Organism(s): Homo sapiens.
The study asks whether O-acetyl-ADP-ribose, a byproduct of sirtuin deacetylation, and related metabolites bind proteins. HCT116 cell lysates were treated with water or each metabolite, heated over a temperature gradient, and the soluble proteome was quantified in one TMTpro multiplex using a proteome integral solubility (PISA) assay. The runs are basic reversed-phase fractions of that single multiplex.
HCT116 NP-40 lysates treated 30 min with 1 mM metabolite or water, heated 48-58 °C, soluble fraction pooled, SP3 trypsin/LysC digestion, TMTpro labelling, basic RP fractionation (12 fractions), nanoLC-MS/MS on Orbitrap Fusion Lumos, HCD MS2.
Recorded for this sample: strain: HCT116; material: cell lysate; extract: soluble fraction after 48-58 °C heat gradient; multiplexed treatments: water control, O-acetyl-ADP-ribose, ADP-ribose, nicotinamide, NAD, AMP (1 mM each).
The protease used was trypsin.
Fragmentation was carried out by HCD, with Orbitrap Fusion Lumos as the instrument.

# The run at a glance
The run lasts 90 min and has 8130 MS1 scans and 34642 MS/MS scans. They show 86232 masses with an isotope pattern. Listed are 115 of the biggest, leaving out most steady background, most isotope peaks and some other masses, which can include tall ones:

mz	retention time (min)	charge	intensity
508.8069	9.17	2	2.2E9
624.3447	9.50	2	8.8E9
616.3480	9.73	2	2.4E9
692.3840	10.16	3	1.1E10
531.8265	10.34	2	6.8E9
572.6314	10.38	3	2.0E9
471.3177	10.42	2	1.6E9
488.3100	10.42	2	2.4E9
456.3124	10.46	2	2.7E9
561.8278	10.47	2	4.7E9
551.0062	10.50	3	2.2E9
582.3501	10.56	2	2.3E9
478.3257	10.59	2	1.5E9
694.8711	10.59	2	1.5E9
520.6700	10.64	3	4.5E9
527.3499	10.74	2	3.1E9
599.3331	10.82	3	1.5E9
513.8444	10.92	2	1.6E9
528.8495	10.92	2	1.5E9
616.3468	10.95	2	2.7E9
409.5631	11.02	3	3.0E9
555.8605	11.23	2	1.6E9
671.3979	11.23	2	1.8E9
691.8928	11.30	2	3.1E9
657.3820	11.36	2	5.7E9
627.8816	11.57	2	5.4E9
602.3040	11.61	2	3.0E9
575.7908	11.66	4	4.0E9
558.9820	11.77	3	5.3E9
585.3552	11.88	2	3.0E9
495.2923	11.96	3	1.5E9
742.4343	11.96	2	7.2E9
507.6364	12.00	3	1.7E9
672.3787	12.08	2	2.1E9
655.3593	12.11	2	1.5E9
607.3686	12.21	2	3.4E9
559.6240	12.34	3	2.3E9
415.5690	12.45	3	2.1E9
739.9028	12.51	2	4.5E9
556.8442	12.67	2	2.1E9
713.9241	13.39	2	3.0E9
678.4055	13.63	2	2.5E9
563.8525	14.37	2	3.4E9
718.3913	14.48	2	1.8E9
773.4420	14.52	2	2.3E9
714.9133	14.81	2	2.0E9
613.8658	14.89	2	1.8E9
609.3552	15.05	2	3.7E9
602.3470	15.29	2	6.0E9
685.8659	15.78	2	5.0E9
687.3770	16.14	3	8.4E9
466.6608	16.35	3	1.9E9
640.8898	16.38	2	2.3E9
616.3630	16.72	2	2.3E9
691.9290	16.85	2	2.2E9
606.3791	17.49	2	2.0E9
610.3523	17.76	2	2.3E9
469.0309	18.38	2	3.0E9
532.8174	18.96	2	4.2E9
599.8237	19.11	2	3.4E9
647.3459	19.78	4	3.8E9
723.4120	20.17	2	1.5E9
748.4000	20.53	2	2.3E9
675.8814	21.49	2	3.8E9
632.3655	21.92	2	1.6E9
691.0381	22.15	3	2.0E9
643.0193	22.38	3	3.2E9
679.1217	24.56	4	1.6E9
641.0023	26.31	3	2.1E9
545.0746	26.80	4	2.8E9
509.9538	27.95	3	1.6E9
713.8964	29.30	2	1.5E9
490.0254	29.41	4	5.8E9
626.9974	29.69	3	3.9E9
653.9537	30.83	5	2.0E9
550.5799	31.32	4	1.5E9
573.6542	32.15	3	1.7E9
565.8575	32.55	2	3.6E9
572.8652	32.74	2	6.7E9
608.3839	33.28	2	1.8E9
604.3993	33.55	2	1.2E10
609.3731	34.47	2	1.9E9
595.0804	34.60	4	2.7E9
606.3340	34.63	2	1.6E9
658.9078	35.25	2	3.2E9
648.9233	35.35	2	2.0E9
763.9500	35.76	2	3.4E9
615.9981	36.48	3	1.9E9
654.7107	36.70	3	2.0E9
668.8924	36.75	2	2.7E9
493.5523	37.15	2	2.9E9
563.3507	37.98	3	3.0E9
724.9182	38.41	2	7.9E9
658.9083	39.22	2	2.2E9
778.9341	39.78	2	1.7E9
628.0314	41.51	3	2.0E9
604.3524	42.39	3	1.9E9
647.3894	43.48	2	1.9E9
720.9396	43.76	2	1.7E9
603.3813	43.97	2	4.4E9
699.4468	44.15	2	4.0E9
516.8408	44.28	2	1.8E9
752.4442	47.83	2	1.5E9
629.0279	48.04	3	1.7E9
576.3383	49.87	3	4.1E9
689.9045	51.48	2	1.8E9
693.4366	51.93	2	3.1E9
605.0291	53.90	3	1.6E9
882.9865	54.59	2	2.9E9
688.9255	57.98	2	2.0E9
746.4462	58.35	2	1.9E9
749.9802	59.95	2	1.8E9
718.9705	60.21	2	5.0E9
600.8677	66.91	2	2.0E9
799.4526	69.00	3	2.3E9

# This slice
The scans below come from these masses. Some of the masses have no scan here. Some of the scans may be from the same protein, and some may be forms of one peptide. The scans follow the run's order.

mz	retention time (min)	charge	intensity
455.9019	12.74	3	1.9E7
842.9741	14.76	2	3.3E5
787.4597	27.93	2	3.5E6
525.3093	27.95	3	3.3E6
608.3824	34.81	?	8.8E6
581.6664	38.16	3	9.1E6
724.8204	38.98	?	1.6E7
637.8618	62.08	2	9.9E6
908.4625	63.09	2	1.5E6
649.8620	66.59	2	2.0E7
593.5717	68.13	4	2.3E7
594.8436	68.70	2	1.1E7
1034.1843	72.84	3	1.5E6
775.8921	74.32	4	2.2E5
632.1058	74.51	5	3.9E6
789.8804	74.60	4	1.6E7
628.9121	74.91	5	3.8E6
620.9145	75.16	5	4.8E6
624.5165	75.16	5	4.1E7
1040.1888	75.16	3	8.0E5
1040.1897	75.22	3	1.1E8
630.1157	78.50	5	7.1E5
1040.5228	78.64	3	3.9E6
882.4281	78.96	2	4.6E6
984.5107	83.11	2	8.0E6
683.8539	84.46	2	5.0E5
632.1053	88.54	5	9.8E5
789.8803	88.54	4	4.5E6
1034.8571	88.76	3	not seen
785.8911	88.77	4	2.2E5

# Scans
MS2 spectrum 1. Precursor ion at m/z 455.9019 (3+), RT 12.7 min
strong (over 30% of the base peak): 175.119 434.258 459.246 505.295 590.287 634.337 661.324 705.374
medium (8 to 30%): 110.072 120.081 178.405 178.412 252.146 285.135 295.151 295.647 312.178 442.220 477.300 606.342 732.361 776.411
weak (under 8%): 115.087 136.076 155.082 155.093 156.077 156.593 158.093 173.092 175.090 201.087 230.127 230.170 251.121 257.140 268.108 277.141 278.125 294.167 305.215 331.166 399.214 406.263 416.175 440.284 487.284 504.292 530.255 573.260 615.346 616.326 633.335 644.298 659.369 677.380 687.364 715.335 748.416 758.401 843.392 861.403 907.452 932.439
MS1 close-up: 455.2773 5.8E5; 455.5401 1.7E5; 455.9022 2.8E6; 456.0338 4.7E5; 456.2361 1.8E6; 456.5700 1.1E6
Best candidate: [TMTpro]-EAEAAMFHR
How sure: 99%
Peak assignments: 175.119: y1 +R, 312.178: y2 +H, 156.593: y2++, 459.246: y3 +F, 230.127: y3++, 590.287: y4 +M, 295.647: y4++, 661.324: y5 +A, 331.166: y5++, 732.361: y6 +A, 861.403: y7 +E, 932.439: y8 +A, 434.258: b1 +[TMTpro]-E, 505.295: b2 +A, 634.337: b3 +E, 705.374: b4 +A, 776.411: b5 +A, 907.452: b6 +M, 158.093: y1-NH3, 294.167: y2-H2O, 295.151: y2-NH3, 442.220: y3-NH3, 573.260: y4-NH3, 644.298: y5-NH3, 715.335: y6-NH3, 843.392: y7-H2O, 487.284: b2-H2O, 616.326: b3-H2O, 687.364: b4-H2O, 758.401: b5-H2O, 406.263: a1, 477.300: a2, 606.342: a3, 677.380: a4, 748.416: a5, 173.092: internal AE-CO, 201.087: internal AE, 257.140: internal FH-CO, 285.135: internal FH, 416.175: internal MFH, 110.072: imm(H), 120.081: imm(F), 305.215: tag ion

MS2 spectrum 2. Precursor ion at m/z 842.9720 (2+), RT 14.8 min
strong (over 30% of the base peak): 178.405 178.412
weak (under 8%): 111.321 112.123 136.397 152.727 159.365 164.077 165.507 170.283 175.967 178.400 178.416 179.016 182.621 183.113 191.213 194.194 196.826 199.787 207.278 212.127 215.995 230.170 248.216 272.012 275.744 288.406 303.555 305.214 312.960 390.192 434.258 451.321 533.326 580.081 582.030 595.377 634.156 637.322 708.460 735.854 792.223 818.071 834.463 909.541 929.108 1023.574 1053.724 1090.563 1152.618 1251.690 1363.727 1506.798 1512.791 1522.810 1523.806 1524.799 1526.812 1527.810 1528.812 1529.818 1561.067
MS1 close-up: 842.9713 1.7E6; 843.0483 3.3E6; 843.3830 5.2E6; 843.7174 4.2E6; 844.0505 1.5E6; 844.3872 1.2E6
Best candidate: [TMTpro]-EVENGGSLGSK[TMTpro]
How sure: 90%
Peak assignments: 451.321: y1 +K[TMTpro], 595.377: y3 +GS, 708.460: y4 +L, 909.541: y7 +GGS, 1023.574: y8 +N, 1152.618: y9 +E, 1251.690: y10 +V, 434.258: b1 +[TMTpro]-E, 533.326: b2 +V, 1090.563: b8, 834.463: parent-NH3++, 305.214: tag ion

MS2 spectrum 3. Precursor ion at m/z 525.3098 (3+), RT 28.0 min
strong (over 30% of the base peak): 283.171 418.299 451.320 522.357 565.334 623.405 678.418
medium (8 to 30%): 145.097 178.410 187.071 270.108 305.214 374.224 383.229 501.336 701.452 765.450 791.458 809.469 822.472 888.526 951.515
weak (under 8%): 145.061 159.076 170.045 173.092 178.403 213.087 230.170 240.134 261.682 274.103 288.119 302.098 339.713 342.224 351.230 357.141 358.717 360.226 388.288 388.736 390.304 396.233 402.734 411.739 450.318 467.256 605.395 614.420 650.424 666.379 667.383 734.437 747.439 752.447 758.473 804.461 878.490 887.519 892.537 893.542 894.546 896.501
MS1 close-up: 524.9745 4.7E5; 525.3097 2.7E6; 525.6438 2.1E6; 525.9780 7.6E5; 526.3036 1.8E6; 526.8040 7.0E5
Best candidate: [TMTpro]-IM[Oxidation]LSGETAK[TMTpro]
How sure: 99%
Peak assignments: 451.320: y1 +K[TMTpro], 522.357: y2 +A, 261.682: y2++, 623.405: y3 +T, 752.447: y4 +E, 809.469: y5 +G, 896.501: y6 +S, 418.299: b1 +[TMTpro]-I, 565.334: b2 +M[Oxidation], 678.418: b3 +L, 765.450: b4 +S, 822.472: b5 +G, 951.515: b6 +E, 605.395: y3-H2O, 734.437: y4-H2O, 791.458: y5-H2O, 396.233: y5-H2O++, 878.490: y6-H2O, 501.336: b2-CH4SO, 614.420: b3-CH4SO, 701.452: b4-CH4SO, 747.439: b4-H2O, 758.473: b5-CH4SO, 804.461: b5-H2O, 887.519: b6-CH4SO, 390.304: a1, 650.424: a3, 145.061: internal SG, 145.097: internal TA-CO, 159.076: internal GE-CO, 173.092: internal TA, 187.071: internal GE, 270.108: internal GET-H2O, 274.103: internal SGE, 288.119: internal GET, 305.214: tag ion, 888.526: b6-CH4SO 13C

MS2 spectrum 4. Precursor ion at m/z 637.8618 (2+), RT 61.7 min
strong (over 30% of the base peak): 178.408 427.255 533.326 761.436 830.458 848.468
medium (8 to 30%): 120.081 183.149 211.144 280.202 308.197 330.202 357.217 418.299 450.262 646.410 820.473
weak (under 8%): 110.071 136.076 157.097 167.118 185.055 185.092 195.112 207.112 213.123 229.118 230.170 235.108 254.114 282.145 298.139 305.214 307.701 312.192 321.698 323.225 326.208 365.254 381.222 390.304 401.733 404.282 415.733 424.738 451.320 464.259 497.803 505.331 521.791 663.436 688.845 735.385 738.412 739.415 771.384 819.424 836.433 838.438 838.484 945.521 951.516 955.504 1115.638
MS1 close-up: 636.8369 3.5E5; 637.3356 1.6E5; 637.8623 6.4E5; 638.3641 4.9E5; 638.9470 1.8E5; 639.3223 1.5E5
Best candidate: [TMTpro]-LDIDSPPIT
How sure: 99%
Peak assignments: 330.202: y3 +PIT, 427.255: y4 +P, 418.299: b1 +[TMTpro]-L, 533.326: b2 +D, 646.410: b3 +I, 761.436: b4 +D, 848.468: b5 +S, 945.521: b6 +P, 312.192: y3-H2O, 830.458: b5-H2O, 390.304: a1, 505.331: a2, 820.473: a5, 157.097: internal SP-CO, 167.118: internal PP-CO, 183.149: internal PI-CO, 185.092: internal SP, 195.112: internal PP, 211.144: internal PI, 229.118: internal DI, 282.145: internal SPP, 308.197: internal PPI, 305.214: tag ion

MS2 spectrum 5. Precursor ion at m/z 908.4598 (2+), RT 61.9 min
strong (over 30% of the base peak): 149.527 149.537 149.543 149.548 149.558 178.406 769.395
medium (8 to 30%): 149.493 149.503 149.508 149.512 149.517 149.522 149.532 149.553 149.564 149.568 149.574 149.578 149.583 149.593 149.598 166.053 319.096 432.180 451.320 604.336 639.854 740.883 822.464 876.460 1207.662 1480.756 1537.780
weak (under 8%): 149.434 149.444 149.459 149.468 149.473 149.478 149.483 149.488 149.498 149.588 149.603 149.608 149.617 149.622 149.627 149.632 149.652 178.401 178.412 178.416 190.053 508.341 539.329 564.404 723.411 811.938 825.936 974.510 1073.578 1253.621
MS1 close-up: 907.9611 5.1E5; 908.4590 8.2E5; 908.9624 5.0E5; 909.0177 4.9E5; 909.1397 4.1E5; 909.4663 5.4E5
Best candidate: [TMTpro]-RFDEILEASDGIM[Oxidation]
How sure: 60%
Alternatives: something unlisted 40%
Peak assignments: 166.053: y1 +M[Oxidation], 723.411: b3 +[TMTpro]-RFD, 1207.662: b7, 604.336: b7++, 639.854: b8++ +A, 1480.756: b10 +SD, 740.883: b10++, 1537.780: b11 +G, 769.395: b11++, 825.936: b12++ +I, 876.460: parent-CH4SO++

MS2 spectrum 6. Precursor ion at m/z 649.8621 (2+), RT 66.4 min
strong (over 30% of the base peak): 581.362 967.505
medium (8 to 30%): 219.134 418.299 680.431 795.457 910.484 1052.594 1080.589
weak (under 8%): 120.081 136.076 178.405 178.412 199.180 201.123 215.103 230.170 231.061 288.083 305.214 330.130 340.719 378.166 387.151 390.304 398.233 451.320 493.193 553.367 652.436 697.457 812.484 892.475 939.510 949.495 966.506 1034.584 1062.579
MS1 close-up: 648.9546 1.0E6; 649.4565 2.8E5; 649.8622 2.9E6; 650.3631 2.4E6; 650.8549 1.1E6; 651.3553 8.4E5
Best candidate: [TMTpro]-IYVDDGLIS
How sure: 99%
Peak assignments: 219.134: y2 +IS, 418.299: b1 +[TMTpro]-I, 581.362: b2 +Y, 680.431: b3 +V, 795.457: b4 +D, 910.484: b5 +D, 967.505: b6 +G, 1080.589: b7 +L, 201.123: y2-H2O, 892.475: b5-H2O, 949.495: b6-H2O, 1062.579: b7-H2O, 390.304: a1, 553.367: a2, 652.436: a3, 939.510: a6, 1052.594: a7, 215.103: internal VD, 231.061: internal DD, 288.083: internal DDG, 330.130: internal VDD, 378.166: internal YVD, 387.151: internal VDDG, 493.193: internal YVDD, 136.076: imm(Y), 305.214: tag ion

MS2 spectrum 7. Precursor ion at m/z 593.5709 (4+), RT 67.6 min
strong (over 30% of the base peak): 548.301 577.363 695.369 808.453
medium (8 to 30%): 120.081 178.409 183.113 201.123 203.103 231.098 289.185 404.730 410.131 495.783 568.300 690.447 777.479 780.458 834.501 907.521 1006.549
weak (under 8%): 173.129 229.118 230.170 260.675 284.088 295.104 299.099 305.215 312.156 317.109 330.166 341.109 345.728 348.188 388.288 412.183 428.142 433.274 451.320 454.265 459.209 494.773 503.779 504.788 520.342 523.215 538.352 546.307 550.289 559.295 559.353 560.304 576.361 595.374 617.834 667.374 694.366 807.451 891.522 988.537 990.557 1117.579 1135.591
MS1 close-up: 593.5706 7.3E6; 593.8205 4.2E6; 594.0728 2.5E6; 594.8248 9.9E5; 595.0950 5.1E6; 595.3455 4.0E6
Best candidate: [TMTpro]-GADFLVTEVEN[Ammonia-loss]GGSLGSK[TMTpro]
How sure: 75%
Alternatives: something unlisted 25%
Peak assignments: 451.320: y1 +K[TMTpro], 538.352: y2 +S, 595.374: y3 +G, 1006.549: y8, 503.779: y8++, 1135.591: y9 +E, 568.300: y9++, 617.834: y10++ +V, 433.274: b2 +[TMTpro]-GA, 548.301: b3 +D, 695.369: b4 +F, 808.453: b5 +L, 907.521: b6 +V, 520.342: y2-H2O, 260.675: y2-H2O++, 577.363: y3-H2O, 289.185: y3-H2O++, 690.447: y4-H2O, 345.728: y4-H2O++, 777.479: y5-H2O, 834.501: y6-H2O, 891.522: y7-H2O, 988.537: y8-H2O, 494.773: y8-H2O++, 1117.579: y9-H2O, 559.295: y9-H2O++, 990.557: b7-H2O, 667.374: a4, 780.458: a5, 173.129: internal VT-CO, 183.113: internal VT-H2O, 201.123: internal VT, 203.103: internal TE-CO, 229.118: internal EV, 231.098: internal TE, 284.088: internal EN[Ammonia-loss]G, 299.099: internal N[Ammonia-loss]GGS, 312.156: internal VTE-H2O, 330.166: internal VTE, 341.109: internal EN[Ammonia-loss]GG, 459.209: internal TEVE, 120.081: imm(F), 305.215: tag ion

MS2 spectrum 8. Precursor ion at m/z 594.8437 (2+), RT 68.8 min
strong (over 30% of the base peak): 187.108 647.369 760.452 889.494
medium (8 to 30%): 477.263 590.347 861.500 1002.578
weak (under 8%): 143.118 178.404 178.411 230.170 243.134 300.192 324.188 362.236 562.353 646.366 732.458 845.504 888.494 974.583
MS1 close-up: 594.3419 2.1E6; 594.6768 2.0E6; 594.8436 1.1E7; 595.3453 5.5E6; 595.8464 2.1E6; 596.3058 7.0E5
Best candidate: [TMTpro]-GDLGIEIPA
How sure: 99%
Peak assignments: 187.108: y2 +PA, 300.192: y3 +I, 362.236: b1 +[TMTpro]-G, 477.263: b2 +D, 590.347: b3 +L, 647.369: b4 +G, 760.452: b5 +I, 889.494: b6 +E, 1002.578: b7 +I, 562.353: a3, 732.458: a5, 861.500: a6, 974.583: a7, 243.134: internal IE

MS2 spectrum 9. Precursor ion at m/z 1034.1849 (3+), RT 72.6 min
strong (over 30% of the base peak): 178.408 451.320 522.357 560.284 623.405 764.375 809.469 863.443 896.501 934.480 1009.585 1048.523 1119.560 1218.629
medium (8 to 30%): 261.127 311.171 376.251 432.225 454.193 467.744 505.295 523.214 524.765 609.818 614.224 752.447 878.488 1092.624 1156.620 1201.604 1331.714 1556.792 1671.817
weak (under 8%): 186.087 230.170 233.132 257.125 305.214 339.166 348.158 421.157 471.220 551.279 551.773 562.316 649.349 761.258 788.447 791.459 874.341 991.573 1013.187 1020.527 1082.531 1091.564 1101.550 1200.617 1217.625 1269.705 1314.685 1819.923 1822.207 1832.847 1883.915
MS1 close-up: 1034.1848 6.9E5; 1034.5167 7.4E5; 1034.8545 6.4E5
Relative to scan 3, the neutral mass is about 1526.63 Da heavier. Shared peaks include that scan's y1, y2, y3, y4, y5 and y6.
Best candidate: [TMTpro]-AEGSDVANAVLD[Dehydrated]GADC[Carbamidomethyl]IM[Oxidation]LSGETAK[TMTpro]
How sure: 60%
Alternatives: [TMTpro]-AEGSDVANAVLDGAD[Dehydrated]C[Carbamidomethyl]IM[Oxidation]LSGETAK[TMTpro] 25%; something unlisted 15%
Localization is not certain.
Peak assignments (best match): 451.320: y1 +K[TMTpro], 522.357: y2 +A, 623.405: y3 +T, 752.447: y4 +E, 809.469: y5 +G, 896.501: y6 +S, 1009.585: y7 +L, 1156.620: y8 +M[Oxidation], 1269.705: y9 +I, 376.251: b1 +[TMTpro]-A, 505.295: b2 +E, 562.316: b3 +G, 649.349: b4 +S, 764.375: b5 +D, 863.443: b6 +V, 934.480: b7 +A, 1048.523: b8 +N, 1119.560: b9 +A, 1218.629: b10 +V, 1331.714: b11 +L, 1556.792: b14 +D[Dehydrated]GA, 1671.817: b15 +D, 791.459: y5-H2O, 878.488: y6-H2O, 991.573: y7-H2O, 1092.624: y8-CH4SO, 1101.550: b9-H2O, 1200.617: b10-H2O, 1201.604: b10-NH3, 1314.685: b11-NH3, 1020.527: a8, 1091.564: a9, 186.087: internal AN, 233.132: internal IM[Oxidation]-CO, 257.125: internal ANA, 261.127: internal IM[Oxidation], 339.166: internal LD[Dehydrated]GA, 348.158: internal M[Oxidation]LS, 421.157: internal C[Carbamidomethyl]IM[Oxidation], 305.214: tag ion

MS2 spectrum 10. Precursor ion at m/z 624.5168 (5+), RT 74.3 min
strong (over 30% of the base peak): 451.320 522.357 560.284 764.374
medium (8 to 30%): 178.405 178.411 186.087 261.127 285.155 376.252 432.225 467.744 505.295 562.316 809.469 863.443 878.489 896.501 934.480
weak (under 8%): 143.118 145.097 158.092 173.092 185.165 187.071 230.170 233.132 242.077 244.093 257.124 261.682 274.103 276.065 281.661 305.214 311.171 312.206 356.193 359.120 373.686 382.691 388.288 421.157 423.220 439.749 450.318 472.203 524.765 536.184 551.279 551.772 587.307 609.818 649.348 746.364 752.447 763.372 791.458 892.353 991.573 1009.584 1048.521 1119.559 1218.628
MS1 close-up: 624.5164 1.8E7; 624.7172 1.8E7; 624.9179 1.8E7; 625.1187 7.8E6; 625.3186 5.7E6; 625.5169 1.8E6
Compared with scan 3, the neutral mass is about 1544.64 Da heavier. Recurring here: that scan's y1, y2, y2++, y4, y5 and y6.
Best candidate: [TMTpro]-AEGSDVANAVLDGADC[Carbamidomethyl]IM[Oxidation]LSGETAK[TMTpro]
How sure: 99%
Peak assignments: 451.320: y1 +K[TMTpro], 522.357: y2 +A, 261.682: y2++, 312.206: y3++ +T, 752.447: y4 +E, 809.469: y5 +G, 896.501: y6 +S, 1009.584: y7 +L, 376.252: b1 +[TMTpro]-A, 505.295: b2 +E, 562.316: b3 +G, 649.348: b4 +S, 764.374: b5 +D, 863.443: b6 +V, 934.480: b7 +A, 1048.521: b8 +N, 1119.559: b9 +A, 1218.628: b10 +V, 791.458: y5-H2O, 878.489: y6-H2O, 439.749: y6-H2O++, 991.573: y7-H2O, 746.364: b5-H2O, 145.097: internal TA-CO, 158.092: internal AN-CO, 173.092: internal TA, 186.087: internal AN, 187.071: internal EG, 233.132: internal IM[Oxidation]-CO, 244.093: internal DGA, 257.124: internal ANA, 261.127: internal IM[Oxidation], 274.103: internal EGS, 276.065: internal DC[Carbamidomethyl], 285.155: internal VAN, 356.193: internal VANA, 359.120: internal DGAD, 421.157: internal C[Carbamidomethyl]IM[Oxidation], 536.184: internal DC[Carbamidomethyl]IM[Oxidation], 305.214: tag ion

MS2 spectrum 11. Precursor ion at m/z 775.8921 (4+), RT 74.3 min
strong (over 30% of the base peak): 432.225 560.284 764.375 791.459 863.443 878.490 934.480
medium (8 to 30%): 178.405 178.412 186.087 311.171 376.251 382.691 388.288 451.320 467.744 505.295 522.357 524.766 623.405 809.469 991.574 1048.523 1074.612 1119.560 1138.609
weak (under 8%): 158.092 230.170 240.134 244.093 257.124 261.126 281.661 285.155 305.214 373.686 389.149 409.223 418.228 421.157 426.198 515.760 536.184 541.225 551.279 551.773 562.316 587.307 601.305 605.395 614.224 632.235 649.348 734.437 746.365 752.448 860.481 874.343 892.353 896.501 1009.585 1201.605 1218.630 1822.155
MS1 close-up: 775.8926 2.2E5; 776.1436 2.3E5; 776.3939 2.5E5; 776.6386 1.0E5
Best candidate: no confident match

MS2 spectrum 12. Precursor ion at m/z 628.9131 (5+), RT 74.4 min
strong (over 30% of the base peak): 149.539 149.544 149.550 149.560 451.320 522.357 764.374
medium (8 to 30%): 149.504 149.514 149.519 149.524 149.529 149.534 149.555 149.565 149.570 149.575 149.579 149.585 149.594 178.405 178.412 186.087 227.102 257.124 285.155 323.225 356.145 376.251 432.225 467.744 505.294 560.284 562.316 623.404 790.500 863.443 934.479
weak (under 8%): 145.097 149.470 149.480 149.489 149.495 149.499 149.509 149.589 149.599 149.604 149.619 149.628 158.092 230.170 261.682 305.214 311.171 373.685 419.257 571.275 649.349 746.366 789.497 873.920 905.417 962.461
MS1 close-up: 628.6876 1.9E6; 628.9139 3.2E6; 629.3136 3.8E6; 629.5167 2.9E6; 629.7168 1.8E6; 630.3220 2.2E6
Best candidate: [TMTpro]-AEGSDVANAVLDGADC[Carbamidomethyl]IM[Oxidation]LSGETAK[TMTpro] with a sodium ion in place of a proton (+21.982 Da); the site is not settled
How sure: 40%
Alternatives: something unlisted 60%
Peak assignments: 451.320: y1 +K[TMTpro], 522.357: y2 +A, 261.682: y2++, 623.404: y3 +T, 905.417: y14++, 376.251: b1 +[TMTpro]-A, 505.294: b2 +E, 562.316: b3 +G, 649.349: b4 +S, 764.374: b5 +D, 863.443: b6 +V, 934.479: b7 +A, 746.366: b5-H2O, 257.124: internal ANA, 285.155: internal VAN, 305.214: tag ion

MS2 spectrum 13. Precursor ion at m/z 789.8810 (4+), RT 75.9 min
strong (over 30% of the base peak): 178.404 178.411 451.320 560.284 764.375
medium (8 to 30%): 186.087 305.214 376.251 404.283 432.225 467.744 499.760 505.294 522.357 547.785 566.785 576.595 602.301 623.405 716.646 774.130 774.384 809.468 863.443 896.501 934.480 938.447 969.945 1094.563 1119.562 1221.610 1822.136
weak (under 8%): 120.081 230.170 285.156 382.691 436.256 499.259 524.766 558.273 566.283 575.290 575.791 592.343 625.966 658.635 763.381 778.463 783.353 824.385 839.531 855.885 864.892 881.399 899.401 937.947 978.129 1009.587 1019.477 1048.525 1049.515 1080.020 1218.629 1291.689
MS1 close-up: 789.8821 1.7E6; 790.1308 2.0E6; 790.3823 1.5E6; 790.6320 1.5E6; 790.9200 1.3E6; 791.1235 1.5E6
Against scan 10, this peptide measures about 37.95 Da heavier. The peaks in common include scan 10's b8, b9, b10, y1, y2, y5, y6 and y7.
Best candidate: [TMTpro]-AEGSDVANAVLDGADC[Carbamidomethyl]IM[Oxidation]LSGETAK[TMTpro] plus a calcium ion in place of two protons (+37.947 Da), site not determined
How sure: 90%
Peak assignments: 451.320: y1 +K[TMTpro], 522.357: y2 +A, 623.405: y3 +T, 809.468: y5 +GE, 896.501: y6 +S, 1009.587: y7 +L, 855.885: y13++, 969.945: y15++ +LD, 1019.477: y16++ +V, 376.251: b1 +[TMTpro]-A, 505.294: b2 +E, 764.375: b5 +GSD, 863.443: b6 +V, 934.480: b7 +A, 1048.525: b8 +N, 1119.562: b9 +A, 1218.629: b10 +V, 783.353: y11-NH3++, 937.947: y15-CH4SO++, 285.156: internal VAN, 305.214: tag ion, 938.447: y15-CH4SO++ 13C

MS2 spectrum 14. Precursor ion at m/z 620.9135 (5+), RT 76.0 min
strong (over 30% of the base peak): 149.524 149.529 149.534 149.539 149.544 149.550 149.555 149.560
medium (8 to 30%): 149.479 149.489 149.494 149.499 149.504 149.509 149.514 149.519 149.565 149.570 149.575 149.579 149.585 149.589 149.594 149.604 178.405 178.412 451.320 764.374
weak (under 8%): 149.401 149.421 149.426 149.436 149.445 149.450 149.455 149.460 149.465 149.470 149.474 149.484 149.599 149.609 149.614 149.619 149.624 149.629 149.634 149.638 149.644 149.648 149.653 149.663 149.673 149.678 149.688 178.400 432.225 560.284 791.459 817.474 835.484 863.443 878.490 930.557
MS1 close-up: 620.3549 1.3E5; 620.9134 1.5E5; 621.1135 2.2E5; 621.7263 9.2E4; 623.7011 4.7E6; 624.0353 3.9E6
Best candidate: [TMTpro]-AEGSDVANAVLDGADC[Carbamidomethyl]IM[Oxidation]LSGET[Dehydrated]AK[TMTpro]
How sure: 20%
Alternatives: [TMTpro]-AEGSDVANAVLDGADC[Carbamidomethyl]IM[Oxidation]LSGE[Dehydrated]TAK[TMTpro] 15%; something unlisted 65%
Localization is not certain.
Peak assignments (best match): 451.320: y1 +K[TMTpro], 791.459: y5, 878.490: y6 +S, 764.374: b5, 863.443: b6 +V

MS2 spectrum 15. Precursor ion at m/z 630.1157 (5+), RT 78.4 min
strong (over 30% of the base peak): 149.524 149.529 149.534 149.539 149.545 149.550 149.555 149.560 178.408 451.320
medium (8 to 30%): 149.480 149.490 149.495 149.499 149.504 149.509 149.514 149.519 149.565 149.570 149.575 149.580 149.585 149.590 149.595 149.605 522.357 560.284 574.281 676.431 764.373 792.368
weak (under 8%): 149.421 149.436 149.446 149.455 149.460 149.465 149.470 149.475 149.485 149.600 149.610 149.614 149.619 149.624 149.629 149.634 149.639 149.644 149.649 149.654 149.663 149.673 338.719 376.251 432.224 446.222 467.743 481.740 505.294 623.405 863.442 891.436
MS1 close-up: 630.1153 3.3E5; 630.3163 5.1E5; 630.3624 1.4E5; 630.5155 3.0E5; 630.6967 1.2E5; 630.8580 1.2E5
Best candidate: [TMTpro]-AEGS[Formyl]DVANAVLDGADC[Carbamidomethyl]IM[Oxidation]LSGETAK[TMTpro]
How sure: 15%
Alternatives: [TMTpro]-AEGSDVANAVLDGADC[Carbamidomethyl]IM[Oxidation]LS[Formyl]GETAK[TMTpro] 15%; something unlisted 70%
Localization is not certain.
Peak assignments (best match): 451.320: y1 +K[TMTpro], 522.357: y2 +A, 623.405: y3 +T, 376.251: b1 +[TMTpro]-A, 505.294: b2 +E, 792.368: b5 +GS[Formyl]D, 891.436: b6 +V, 764.373: y11-NH3++, 863.442: a6

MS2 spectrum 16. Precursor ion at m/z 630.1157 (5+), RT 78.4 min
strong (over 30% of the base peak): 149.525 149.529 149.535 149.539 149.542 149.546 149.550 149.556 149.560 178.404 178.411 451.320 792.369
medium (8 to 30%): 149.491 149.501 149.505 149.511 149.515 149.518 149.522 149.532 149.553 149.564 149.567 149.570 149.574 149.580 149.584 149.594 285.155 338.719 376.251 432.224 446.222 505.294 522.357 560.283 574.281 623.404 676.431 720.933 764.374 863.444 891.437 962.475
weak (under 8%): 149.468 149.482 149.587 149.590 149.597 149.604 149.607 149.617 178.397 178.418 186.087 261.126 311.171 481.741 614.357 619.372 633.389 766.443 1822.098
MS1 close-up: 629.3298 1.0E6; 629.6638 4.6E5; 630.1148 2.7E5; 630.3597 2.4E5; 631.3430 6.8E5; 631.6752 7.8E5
Best candidate: [TMTpro]-AEGS[Formyl]DVANAVLDGADC[Carbamidomethyl]IM[Oxidation]LSGETAK[TMTpro]
How sure: 35%
Alternatives: something unlisted 65%
Peak assignments: 451.320: y1 +K[TMTpro], 522.357: y2 +A, 623.404: y3 +T, 376.251: b1 +[TMTpro]-A, 505.294: b2 +E, 792.369: b5 +GS[Formyl]D, 891.437: b6 +V, 962.475: b7 +A, 764.374: y11-NH3++, 863.444: a6

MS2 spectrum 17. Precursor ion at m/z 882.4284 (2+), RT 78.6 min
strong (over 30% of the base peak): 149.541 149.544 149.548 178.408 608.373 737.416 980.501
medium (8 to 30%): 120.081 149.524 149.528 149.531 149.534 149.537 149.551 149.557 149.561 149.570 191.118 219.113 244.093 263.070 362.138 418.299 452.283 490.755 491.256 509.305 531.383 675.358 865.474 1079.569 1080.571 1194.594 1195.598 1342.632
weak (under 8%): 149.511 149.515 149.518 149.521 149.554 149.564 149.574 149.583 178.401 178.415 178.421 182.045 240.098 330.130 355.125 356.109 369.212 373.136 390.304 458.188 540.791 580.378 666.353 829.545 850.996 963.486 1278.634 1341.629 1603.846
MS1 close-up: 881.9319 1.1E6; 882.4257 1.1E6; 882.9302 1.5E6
Best candidate: [TMTpro]-FGVEQDVDM[Oxidation]VFAS
How sure: 99%
Peak assignments: 452.283: b1 +[TMTpro]-F, 509.305: b2 +G, 608.373: b3 +V, 737.416: b4 +E, 865.474: b5 +Q, 980.501: b6 +D, 1079.569: b7 +V, 1194.594: b8 +D, 1341.629: b9 +M[Oxidation], 580.378: a3, 330.130: internal DVD, 355.125: internal EQD-H2O, 362.138: internal VDM[Oxidation], 373.136: internal EQD, 458.188: internal QDVD, 120.081: imm(F), 1195.598: b8 13C

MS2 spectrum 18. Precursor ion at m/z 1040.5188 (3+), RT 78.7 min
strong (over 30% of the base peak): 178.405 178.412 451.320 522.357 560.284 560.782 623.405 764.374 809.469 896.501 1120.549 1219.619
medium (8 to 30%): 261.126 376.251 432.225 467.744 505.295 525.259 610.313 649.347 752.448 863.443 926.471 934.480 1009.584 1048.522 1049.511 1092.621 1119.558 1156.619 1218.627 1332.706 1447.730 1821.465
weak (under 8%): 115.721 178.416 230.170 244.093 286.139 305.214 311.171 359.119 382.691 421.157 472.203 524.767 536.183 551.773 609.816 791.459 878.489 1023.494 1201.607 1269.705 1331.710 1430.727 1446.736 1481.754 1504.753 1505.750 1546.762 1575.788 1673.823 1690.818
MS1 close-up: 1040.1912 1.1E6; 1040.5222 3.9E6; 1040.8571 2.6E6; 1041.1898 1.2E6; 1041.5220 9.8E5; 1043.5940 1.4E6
Against scan 10, the neutral mass is about 0.99 Da heavier. The peaks in common include that scan's b6, b7, y1, y2, y4, y5, y6 and y7. Shifted by that mass: that scan's b8 to 1049.511, b9 to 1120.549, b10 to 1219.619.
Best candidate: [TMTpro]-AEGSDVAN[Deamidated]AVLDGADC[Carbamidomethyl]IM[Oxidation]LSGETAK[TMTpro]
How sure: 95%
Peak assignments: 451.320: y1 +K[TMTpro], 522.357: y2 +A, 623.405: y3 +T, 752.448: y4 +E, 809.469: y5 +G, 896.501: y6 +S, 1009.584: y7 +L, 1156.619: y8 +M[Oxidation], 1269.705: y9 +I, 376.251: b1 +[TMTpro]-A, 505.295: b2 +E, 649.347: b4 +GS, 764.374: b5 +D, 863.443: b6 +V, 934.480: b7 +A, 1049.511: b8 +N[Deamidated], 1120.549: b9 +A, 1219.619: b10 +V, 1332.706: b11 +L, 1447.730: b12 +D, 1504.753: b13 +G, 1575.788: b14 +A, 1690.818: b15 +D, 791.459: y5-H2O, 878.489: y6-H2O, 1092.621: y8-CH4SO, 1201.607: b10-H2O, 244.093: internal DGA, 261.126: internal IM[Oxidation], 286.139: internal DVA, 359.119: internal DGAD, 421.157: internal C[Carbamidomethyl]IM[Oxidation], 536.183: internal DC[Carbamidomethyl]IM[Oxidation], 305.214: tag ion, 1505.750: b13 13C

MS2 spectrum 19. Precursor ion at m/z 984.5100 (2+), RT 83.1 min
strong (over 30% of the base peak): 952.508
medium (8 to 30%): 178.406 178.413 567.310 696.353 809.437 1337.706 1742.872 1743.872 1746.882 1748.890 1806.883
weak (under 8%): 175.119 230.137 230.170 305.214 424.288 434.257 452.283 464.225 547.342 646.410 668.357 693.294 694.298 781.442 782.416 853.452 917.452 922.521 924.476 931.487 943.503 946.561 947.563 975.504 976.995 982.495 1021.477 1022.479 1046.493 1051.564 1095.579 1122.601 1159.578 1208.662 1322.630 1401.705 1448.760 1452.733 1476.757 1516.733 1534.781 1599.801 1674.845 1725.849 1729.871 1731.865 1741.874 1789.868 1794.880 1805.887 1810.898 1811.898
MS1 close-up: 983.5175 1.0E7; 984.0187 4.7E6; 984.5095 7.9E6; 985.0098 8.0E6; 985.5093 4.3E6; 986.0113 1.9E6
Best candidate: [TMTpro]-FDEILEASD[Dehydrated]GIM[Oxidation]VAR
How sure: 50%
Alternatives: [TMTpro]-FDEILEAS[Dehydrated]DGIM[Oxidation]VAR 40%
Localization is not certain.
Peak assignments (best match): 175.119: y1 +R, 917.452: y9, 1046.493: y10 +E, 1159.578: y11 +L, 1401.705: y13 +EI, 1516.733: y14 +D, 452.283: b1 +[TMTpro]-F, 567.310: b2 +D, 696.353: b3 +E, 809.437: b4 +I, 922.521: b5 +L, 1051.564: b6 +E, 1122.601: b7 +A, 1476.757: b11, 782.416: y8-CH4SO, 853.452: y9-CH4SO, 982.495: y10-CH4SO, 1095.579: y11-CH4SO, 1208.662: y12-CH4SO, 1337.706: y13-CH4SO, 1452.733: y14-CH4SO, 424.288: a1, 668.357: a3, 781.442: a4, 1448.760: a11, 952.508: parent-CH4SO++, 975.504: parent-H2O++, 305.214: tag ion

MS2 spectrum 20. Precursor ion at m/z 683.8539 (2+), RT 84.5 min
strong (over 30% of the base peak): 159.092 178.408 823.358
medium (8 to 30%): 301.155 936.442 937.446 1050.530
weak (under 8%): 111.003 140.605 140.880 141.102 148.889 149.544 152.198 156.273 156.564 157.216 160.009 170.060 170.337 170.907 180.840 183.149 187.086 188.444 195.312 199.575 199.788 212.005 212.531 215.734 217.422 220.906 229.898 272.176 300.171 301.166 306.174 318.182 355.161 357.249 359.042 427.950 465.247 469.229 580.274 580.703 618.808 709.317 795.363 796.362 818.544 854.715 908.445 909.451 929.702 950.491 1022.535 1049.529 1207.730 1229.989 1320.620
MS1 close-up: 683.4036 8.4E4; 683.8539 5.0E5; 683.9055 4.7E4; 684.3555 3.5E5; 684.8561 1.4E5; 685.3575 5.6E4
Best candidate: [TMTpro]-C[Carbamidomethyl]DENILWL
How sure: 99%
Peak assignments: 318.182: y2 +WL, 465.247: b1 +[TMTpro]-C[Carbamidomethyl], 580.274: b2 +D, 709.317: b3 +E, 823.358: b4 +N, 936.442: b5 +I, 1049.529: b6 +L, 300.171: y2-H2O, 795.363: a4, 908.445: a5, 159.092: imm(W), 796.362: a4 13C, 909.451: a5 13C

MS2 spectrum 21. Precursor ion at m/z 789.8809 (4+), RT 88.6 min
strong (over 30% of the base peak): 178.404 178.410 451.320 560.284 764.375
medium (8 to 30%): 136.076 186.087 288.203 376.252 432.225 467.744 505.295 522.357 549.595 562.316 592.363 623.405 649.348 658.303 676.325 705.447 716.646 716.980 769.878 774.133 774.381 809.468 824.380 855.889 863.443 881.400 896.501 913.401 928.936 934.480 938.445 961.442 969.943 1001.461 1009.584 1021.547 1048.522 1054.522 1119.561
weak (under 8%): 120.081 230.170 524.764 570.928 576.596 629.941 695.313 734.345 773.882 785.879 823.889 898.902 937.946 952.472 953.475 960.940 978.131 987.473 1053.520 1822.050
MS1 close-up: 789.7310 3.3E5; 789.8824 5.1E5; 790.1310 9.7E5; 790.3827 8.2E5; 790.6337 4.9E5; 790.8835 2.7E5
The same precursor as scan 13, but 13 min later. Shared peaks include scan 13's y1, y2, y3, y5, y6, y7, y13++ and y15++.
Best candidate: [TMTpro]-AEGSDVANAVLDGADC[Carbamidomethyl]IM[Oxidation]LSGETAK[TMTpro] plus a calcium ion in place of two protons (+37.947 Da), site not determined
How sure: 90%
Peak assignments: 451.320: y1 +K[TMTpro], 522.357: y2 +A, 623.405: y3 +T, 809.468: y5 +GE, 896.501: y6 +S, 1009.584: y7 +L, 855.889: y13++, 913.401: y14++ +D, 969.943: y15++ +L, 376.252: b1 +[TMTpro]-A, 505.295: b2 +E, 562.316: b3 +G, 649.348: b4 +S, 764.375: b5 +D, 863.443: b6 +V, 934.480: b7 +A, 1048.522: b8 +N, 1119.561: b9 +A, 823.889: y13-CH4SO++, 881.400: y14-CH4SO++, 937.946: y15-CH4SO++, 960.940: y15-H2O++, 773.882: parent-CH4SO++++, 186.087: internal AN, 774.133: parent-CH4SO++++ 13C, 774.381: parent-CH4SO++++ 13C2, 938.445: y15-CH4SO++ 13C, 961.442: y15-H2O++ 13C

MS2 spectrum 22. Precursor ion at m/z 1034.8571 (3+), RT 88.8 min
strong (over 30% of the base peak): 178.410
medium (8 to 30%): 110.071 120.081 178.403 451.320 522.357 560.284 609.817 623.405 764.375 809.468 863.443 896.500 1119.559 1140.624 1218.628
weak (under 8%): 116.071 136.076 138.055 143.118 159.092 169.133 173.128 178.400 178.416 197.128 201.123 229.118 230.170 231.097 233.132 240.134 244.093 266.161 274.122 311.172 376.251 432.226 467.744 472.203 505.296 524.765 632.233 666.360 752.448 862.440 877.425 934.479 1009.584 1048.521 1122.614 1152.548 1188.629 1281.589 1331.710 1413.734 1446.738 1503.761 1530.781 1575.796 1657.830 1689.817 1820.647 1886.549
Against scan 10, the neutral mass is about 16.00 Da lighter. The peaks in common include that scan's b9, b10, y1, y2, y4, y5, y6 and y7.
Best candidate: [TMTpro]-AEGSDVANAVLDGADC[Carbamidomethyl]IMLSGETAK[TMTpro]
How sure: 99%
Peak assignments: 451.320: y1 +K[TMTpro], 522.357: y2 +A, 623.405: y3 +T, 752.448: y4 +E, 809.468: y5 +G, 896.500: y6 +S, 1009.584: y7 +L, 1140.624: y8 +M, 1413.734: y10 +C[Carbamidomethyl]I, 376.251: b1 +[TMTpro]-A, 505.296: b2 +E, 764.375: b5 +GSD, 863.443: b6 +V, 934.479: b7 +A, 1048.521: b8 +N, 1119.559: b9 +A, 1218.628: b10 +V, 1331.710: b11 +L, 1446.738: b12 +D, 1503.761: b13 +G, 1689.817: b15 +AD, 1122.614: y8-H2O, 877.425: y14-H2O++, 173.128: internal LS-CO, 201.123: internal LS, 229.118: internal LD, 231.097: internal ET, 244.093: internal DGA, 274.122: internal C[Carbamidomethyl]I

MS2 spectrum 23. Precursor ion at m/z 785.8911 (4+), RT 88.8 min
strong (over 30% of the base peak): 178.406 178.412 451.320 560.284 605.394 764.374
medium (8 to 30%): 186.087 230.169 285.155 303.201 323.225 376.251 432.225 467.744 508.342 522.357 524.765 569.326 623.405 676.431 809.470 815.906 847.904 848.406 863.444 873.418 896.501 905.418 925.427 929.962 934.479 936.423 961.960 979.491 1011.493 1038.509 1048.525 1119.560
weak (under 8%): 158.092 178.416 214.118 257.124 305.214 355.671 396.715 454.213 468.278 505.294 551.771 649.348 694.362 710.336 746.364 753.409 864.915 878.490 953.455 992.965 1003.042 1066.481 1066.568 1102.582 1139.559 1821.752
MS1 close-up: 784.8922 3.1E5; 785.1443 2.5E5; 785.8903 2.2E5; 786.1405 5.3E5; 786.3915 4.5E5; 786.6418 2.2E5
Against scan 10, the neutral mass is about 21.99 Da heavier. Recurring here: scan 10's b6, b7, b8, b9, y1, y2, y5 and y6.
Best candidate: [TMTpro]-AEGSDVANAVLDGADC[Carbamidomethyl]IM[Oxidation]LSGETAK[TMTpro] plus a sodium ion in place of a proton (+21.982 Da), site not determined
How sure: 90%
Peak assignments: 451.320: y1 +K[TMTpro], 522.357: y2 +A, 623.405: y3 +T, 809.470: y5 +GE, 896.501: y6 +S, 905.418: y14++, 961.960: y15++ +L, 1011.493: y16++ +V, 1139.559: y19++ +ANA, 376.251: b1 +[TMTpro]-A, 505.294: b2 +E, 649.348: b4 +GS, 764.374: b5 +D, 863.444: b6 +V, 934.479: b7 +A, 1048.525: b8 +N, 1119.560: b9 +A, 605.394: y3-H2O, 303.201: y3-H2O++, 878.490: y6-H2O, 873.418: y14-CH4SO++, 929.962: y15-CH4SO++, 953.455: y15-NH3++, 979.491: y16-CH4SO++, 1038.509: y17-NH3++, 746.364: b5-H2O, 158.092: internal AN-CO, 186.087: internal AN, 257.124: internal ANA, 285.155: internal VAN, 305.214: tag ion

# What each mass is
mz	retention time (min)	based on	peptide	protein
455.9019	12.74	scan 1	[TMTpro]-EAEAAMFHR	a variant or close relative of PKM
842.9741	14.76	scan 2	[TMTpro]-EVENGGSLGSK[TMTpro]	PKM
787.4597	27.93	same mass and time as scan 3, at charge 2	[TMTpro]-IM[Oxidation]LSGETAK[TMTpro]	PKM (or a close relative)
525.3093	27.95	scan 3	[TMTpro]-IM[Oxidation]LSGETAK[TMTpro]	PKM (or a close relative)
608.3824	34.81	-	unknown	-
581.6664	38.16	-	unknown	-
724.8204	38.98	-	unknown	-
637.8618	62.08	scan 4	[TMTpro]-LDIDSPPIT	PKM
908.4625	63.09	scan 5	[TMTpro]-RFDEILEASDGIM[Oxidation] (uncertain)	PKM, if the peptide is right
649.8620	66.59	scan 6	[TMTpro]-IYVDDGLIS	PKM
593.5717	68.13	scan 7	[TMTpro]-GADFLVTEVEN[Ammonia-loss]GGSLGSK[TMTpro] (uncertain)	PKM, if the peptide is right
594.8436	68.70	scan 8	[TMTpro]-GDLGIEIPA	PKM (or a close relative)
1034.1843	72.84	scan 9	[TMTpro]-AEGSDVANAVLD[Dehydrated]GADC[Carbamidomethyl]IM[Oxidation]LSGETAK[TMTpro] (site uncertain)	PKM
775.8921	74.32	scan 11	unknown	-
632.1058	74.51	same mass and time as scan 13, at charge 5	[TMTpro]-AEGSDVANAVLDGADC[Carbamidomethyl]IM[Oxidation]LSGETAK[TMTpro], carrying a calcium ion in place of two protons (+37.947 Da) at an undetermined site	PKM
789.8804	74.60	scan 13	[TMTpro]-AEGSDVANAVLDGADC[Carbamidomethyl]IM[Oxidation]LSGETAK[TMTpro] plus a calcium ion in place of two protons (+37.947 Da), site not determined	PKM
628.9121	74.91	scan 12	[TMTpro]-AEGSDVANAVLDGADC[Carbamidomethyl]IM[Oxidation]LSGETAK[TMTpro] and a sodium ion in place of a proton (+21.982 Da), position not fixed by the fragments (only a guess)	PKM, if the peptide is right
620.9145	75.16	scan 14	[TMTpro]-AEGSDVANAVLDGADC[Carbamidomethyl]IM[Oxidation]LSGET[Dehydrated]AK[TMTpro] (only a guess)	PKM, if the peptide is right
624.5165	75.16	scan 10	[TMTpro]-AEGSDVANAVLDGADC[Carbamidomethyl]IM[Oxidation]LSGETAK[TMTpro]	PKM
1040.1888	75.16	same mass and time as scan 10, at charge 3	[TMTpro]-AEGSDVANAVLDGADC[Carbamidomethyl]IM[Oxidation]LSGETAK[TMTpro]	PKM
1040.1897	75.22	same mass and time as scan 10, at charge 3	[TMTpro]-AEGSDVANAVLDGADC[Carbamidomethyl]IM[Oxidation]LSGETAK[TMTpro]	PKM
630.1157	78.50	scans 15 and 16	[TMTpro]-AEGS[Formyl]DVANAVLDGADC[Carbamidomethyl]IM[Oxidation]LSGETAK[TMTpro] (only a guess)	PKM, if the peptide is right
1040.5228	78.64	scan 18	[TMTpro]-AEGSDVAN[Deamidated]AVLDGADC[Carbamidomethyl]IM[Oxidation]LSGETAK[TMTpro]	PKM
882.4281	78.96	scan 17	[TMTpro]-FGVEQDVDM[Oxidation]VFAS	PKM
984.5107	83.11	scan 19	[TMTpro]-FDEILEASD[Dehydrated]GIM[Oxidation]VAR (site uncertain)	PKM
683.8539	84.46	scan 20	[TMTpro]-C[Carbamidomethyl]DENILWL	PKM
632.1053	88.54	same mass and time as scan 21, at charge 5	[TMTpro]-AEGSDVANAVLDGADC[Carbamidomethyl]IM[Oxidation]LSGETAK[TMTpro] and a calcium ion in place of two protons (+37.947 Da), position not fixed by the fragments	PKM
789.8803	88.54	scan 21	[TMTpro]-AEGSDVANAVLDGADC[Carbamidomethyl]IM[Oxidation]LSGETAK[TMTpro] plus a calcium ion in place of two protons (+37.947 Da), site not determined	PKM
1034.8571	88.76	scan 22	[TMTpro]-AEGSDVANAVLDGADC[Carbamidomethyl]IMLSGETAK[TMTpro]	PKM
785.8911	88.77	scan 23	[TMTpro]-AEGSDVANAVLDGADC[Carbamidomethyl]IM[Oxidation]LSGETAK[TMTpro] with a sodium ion in place of a proton (+21.982 Da) (unlocalised)	PKM

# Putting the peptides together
- Scans 1, 2, 3, 4, 6, 8, 9, 10, 13, 17, 18, 19, 20, 21, 22 and 23: 10 peptides of Pyruvate kinase PKM (PKM, P14618) or of its close relatives. Scans 5, 7, 12, 14, 15 and 16 may belong here too.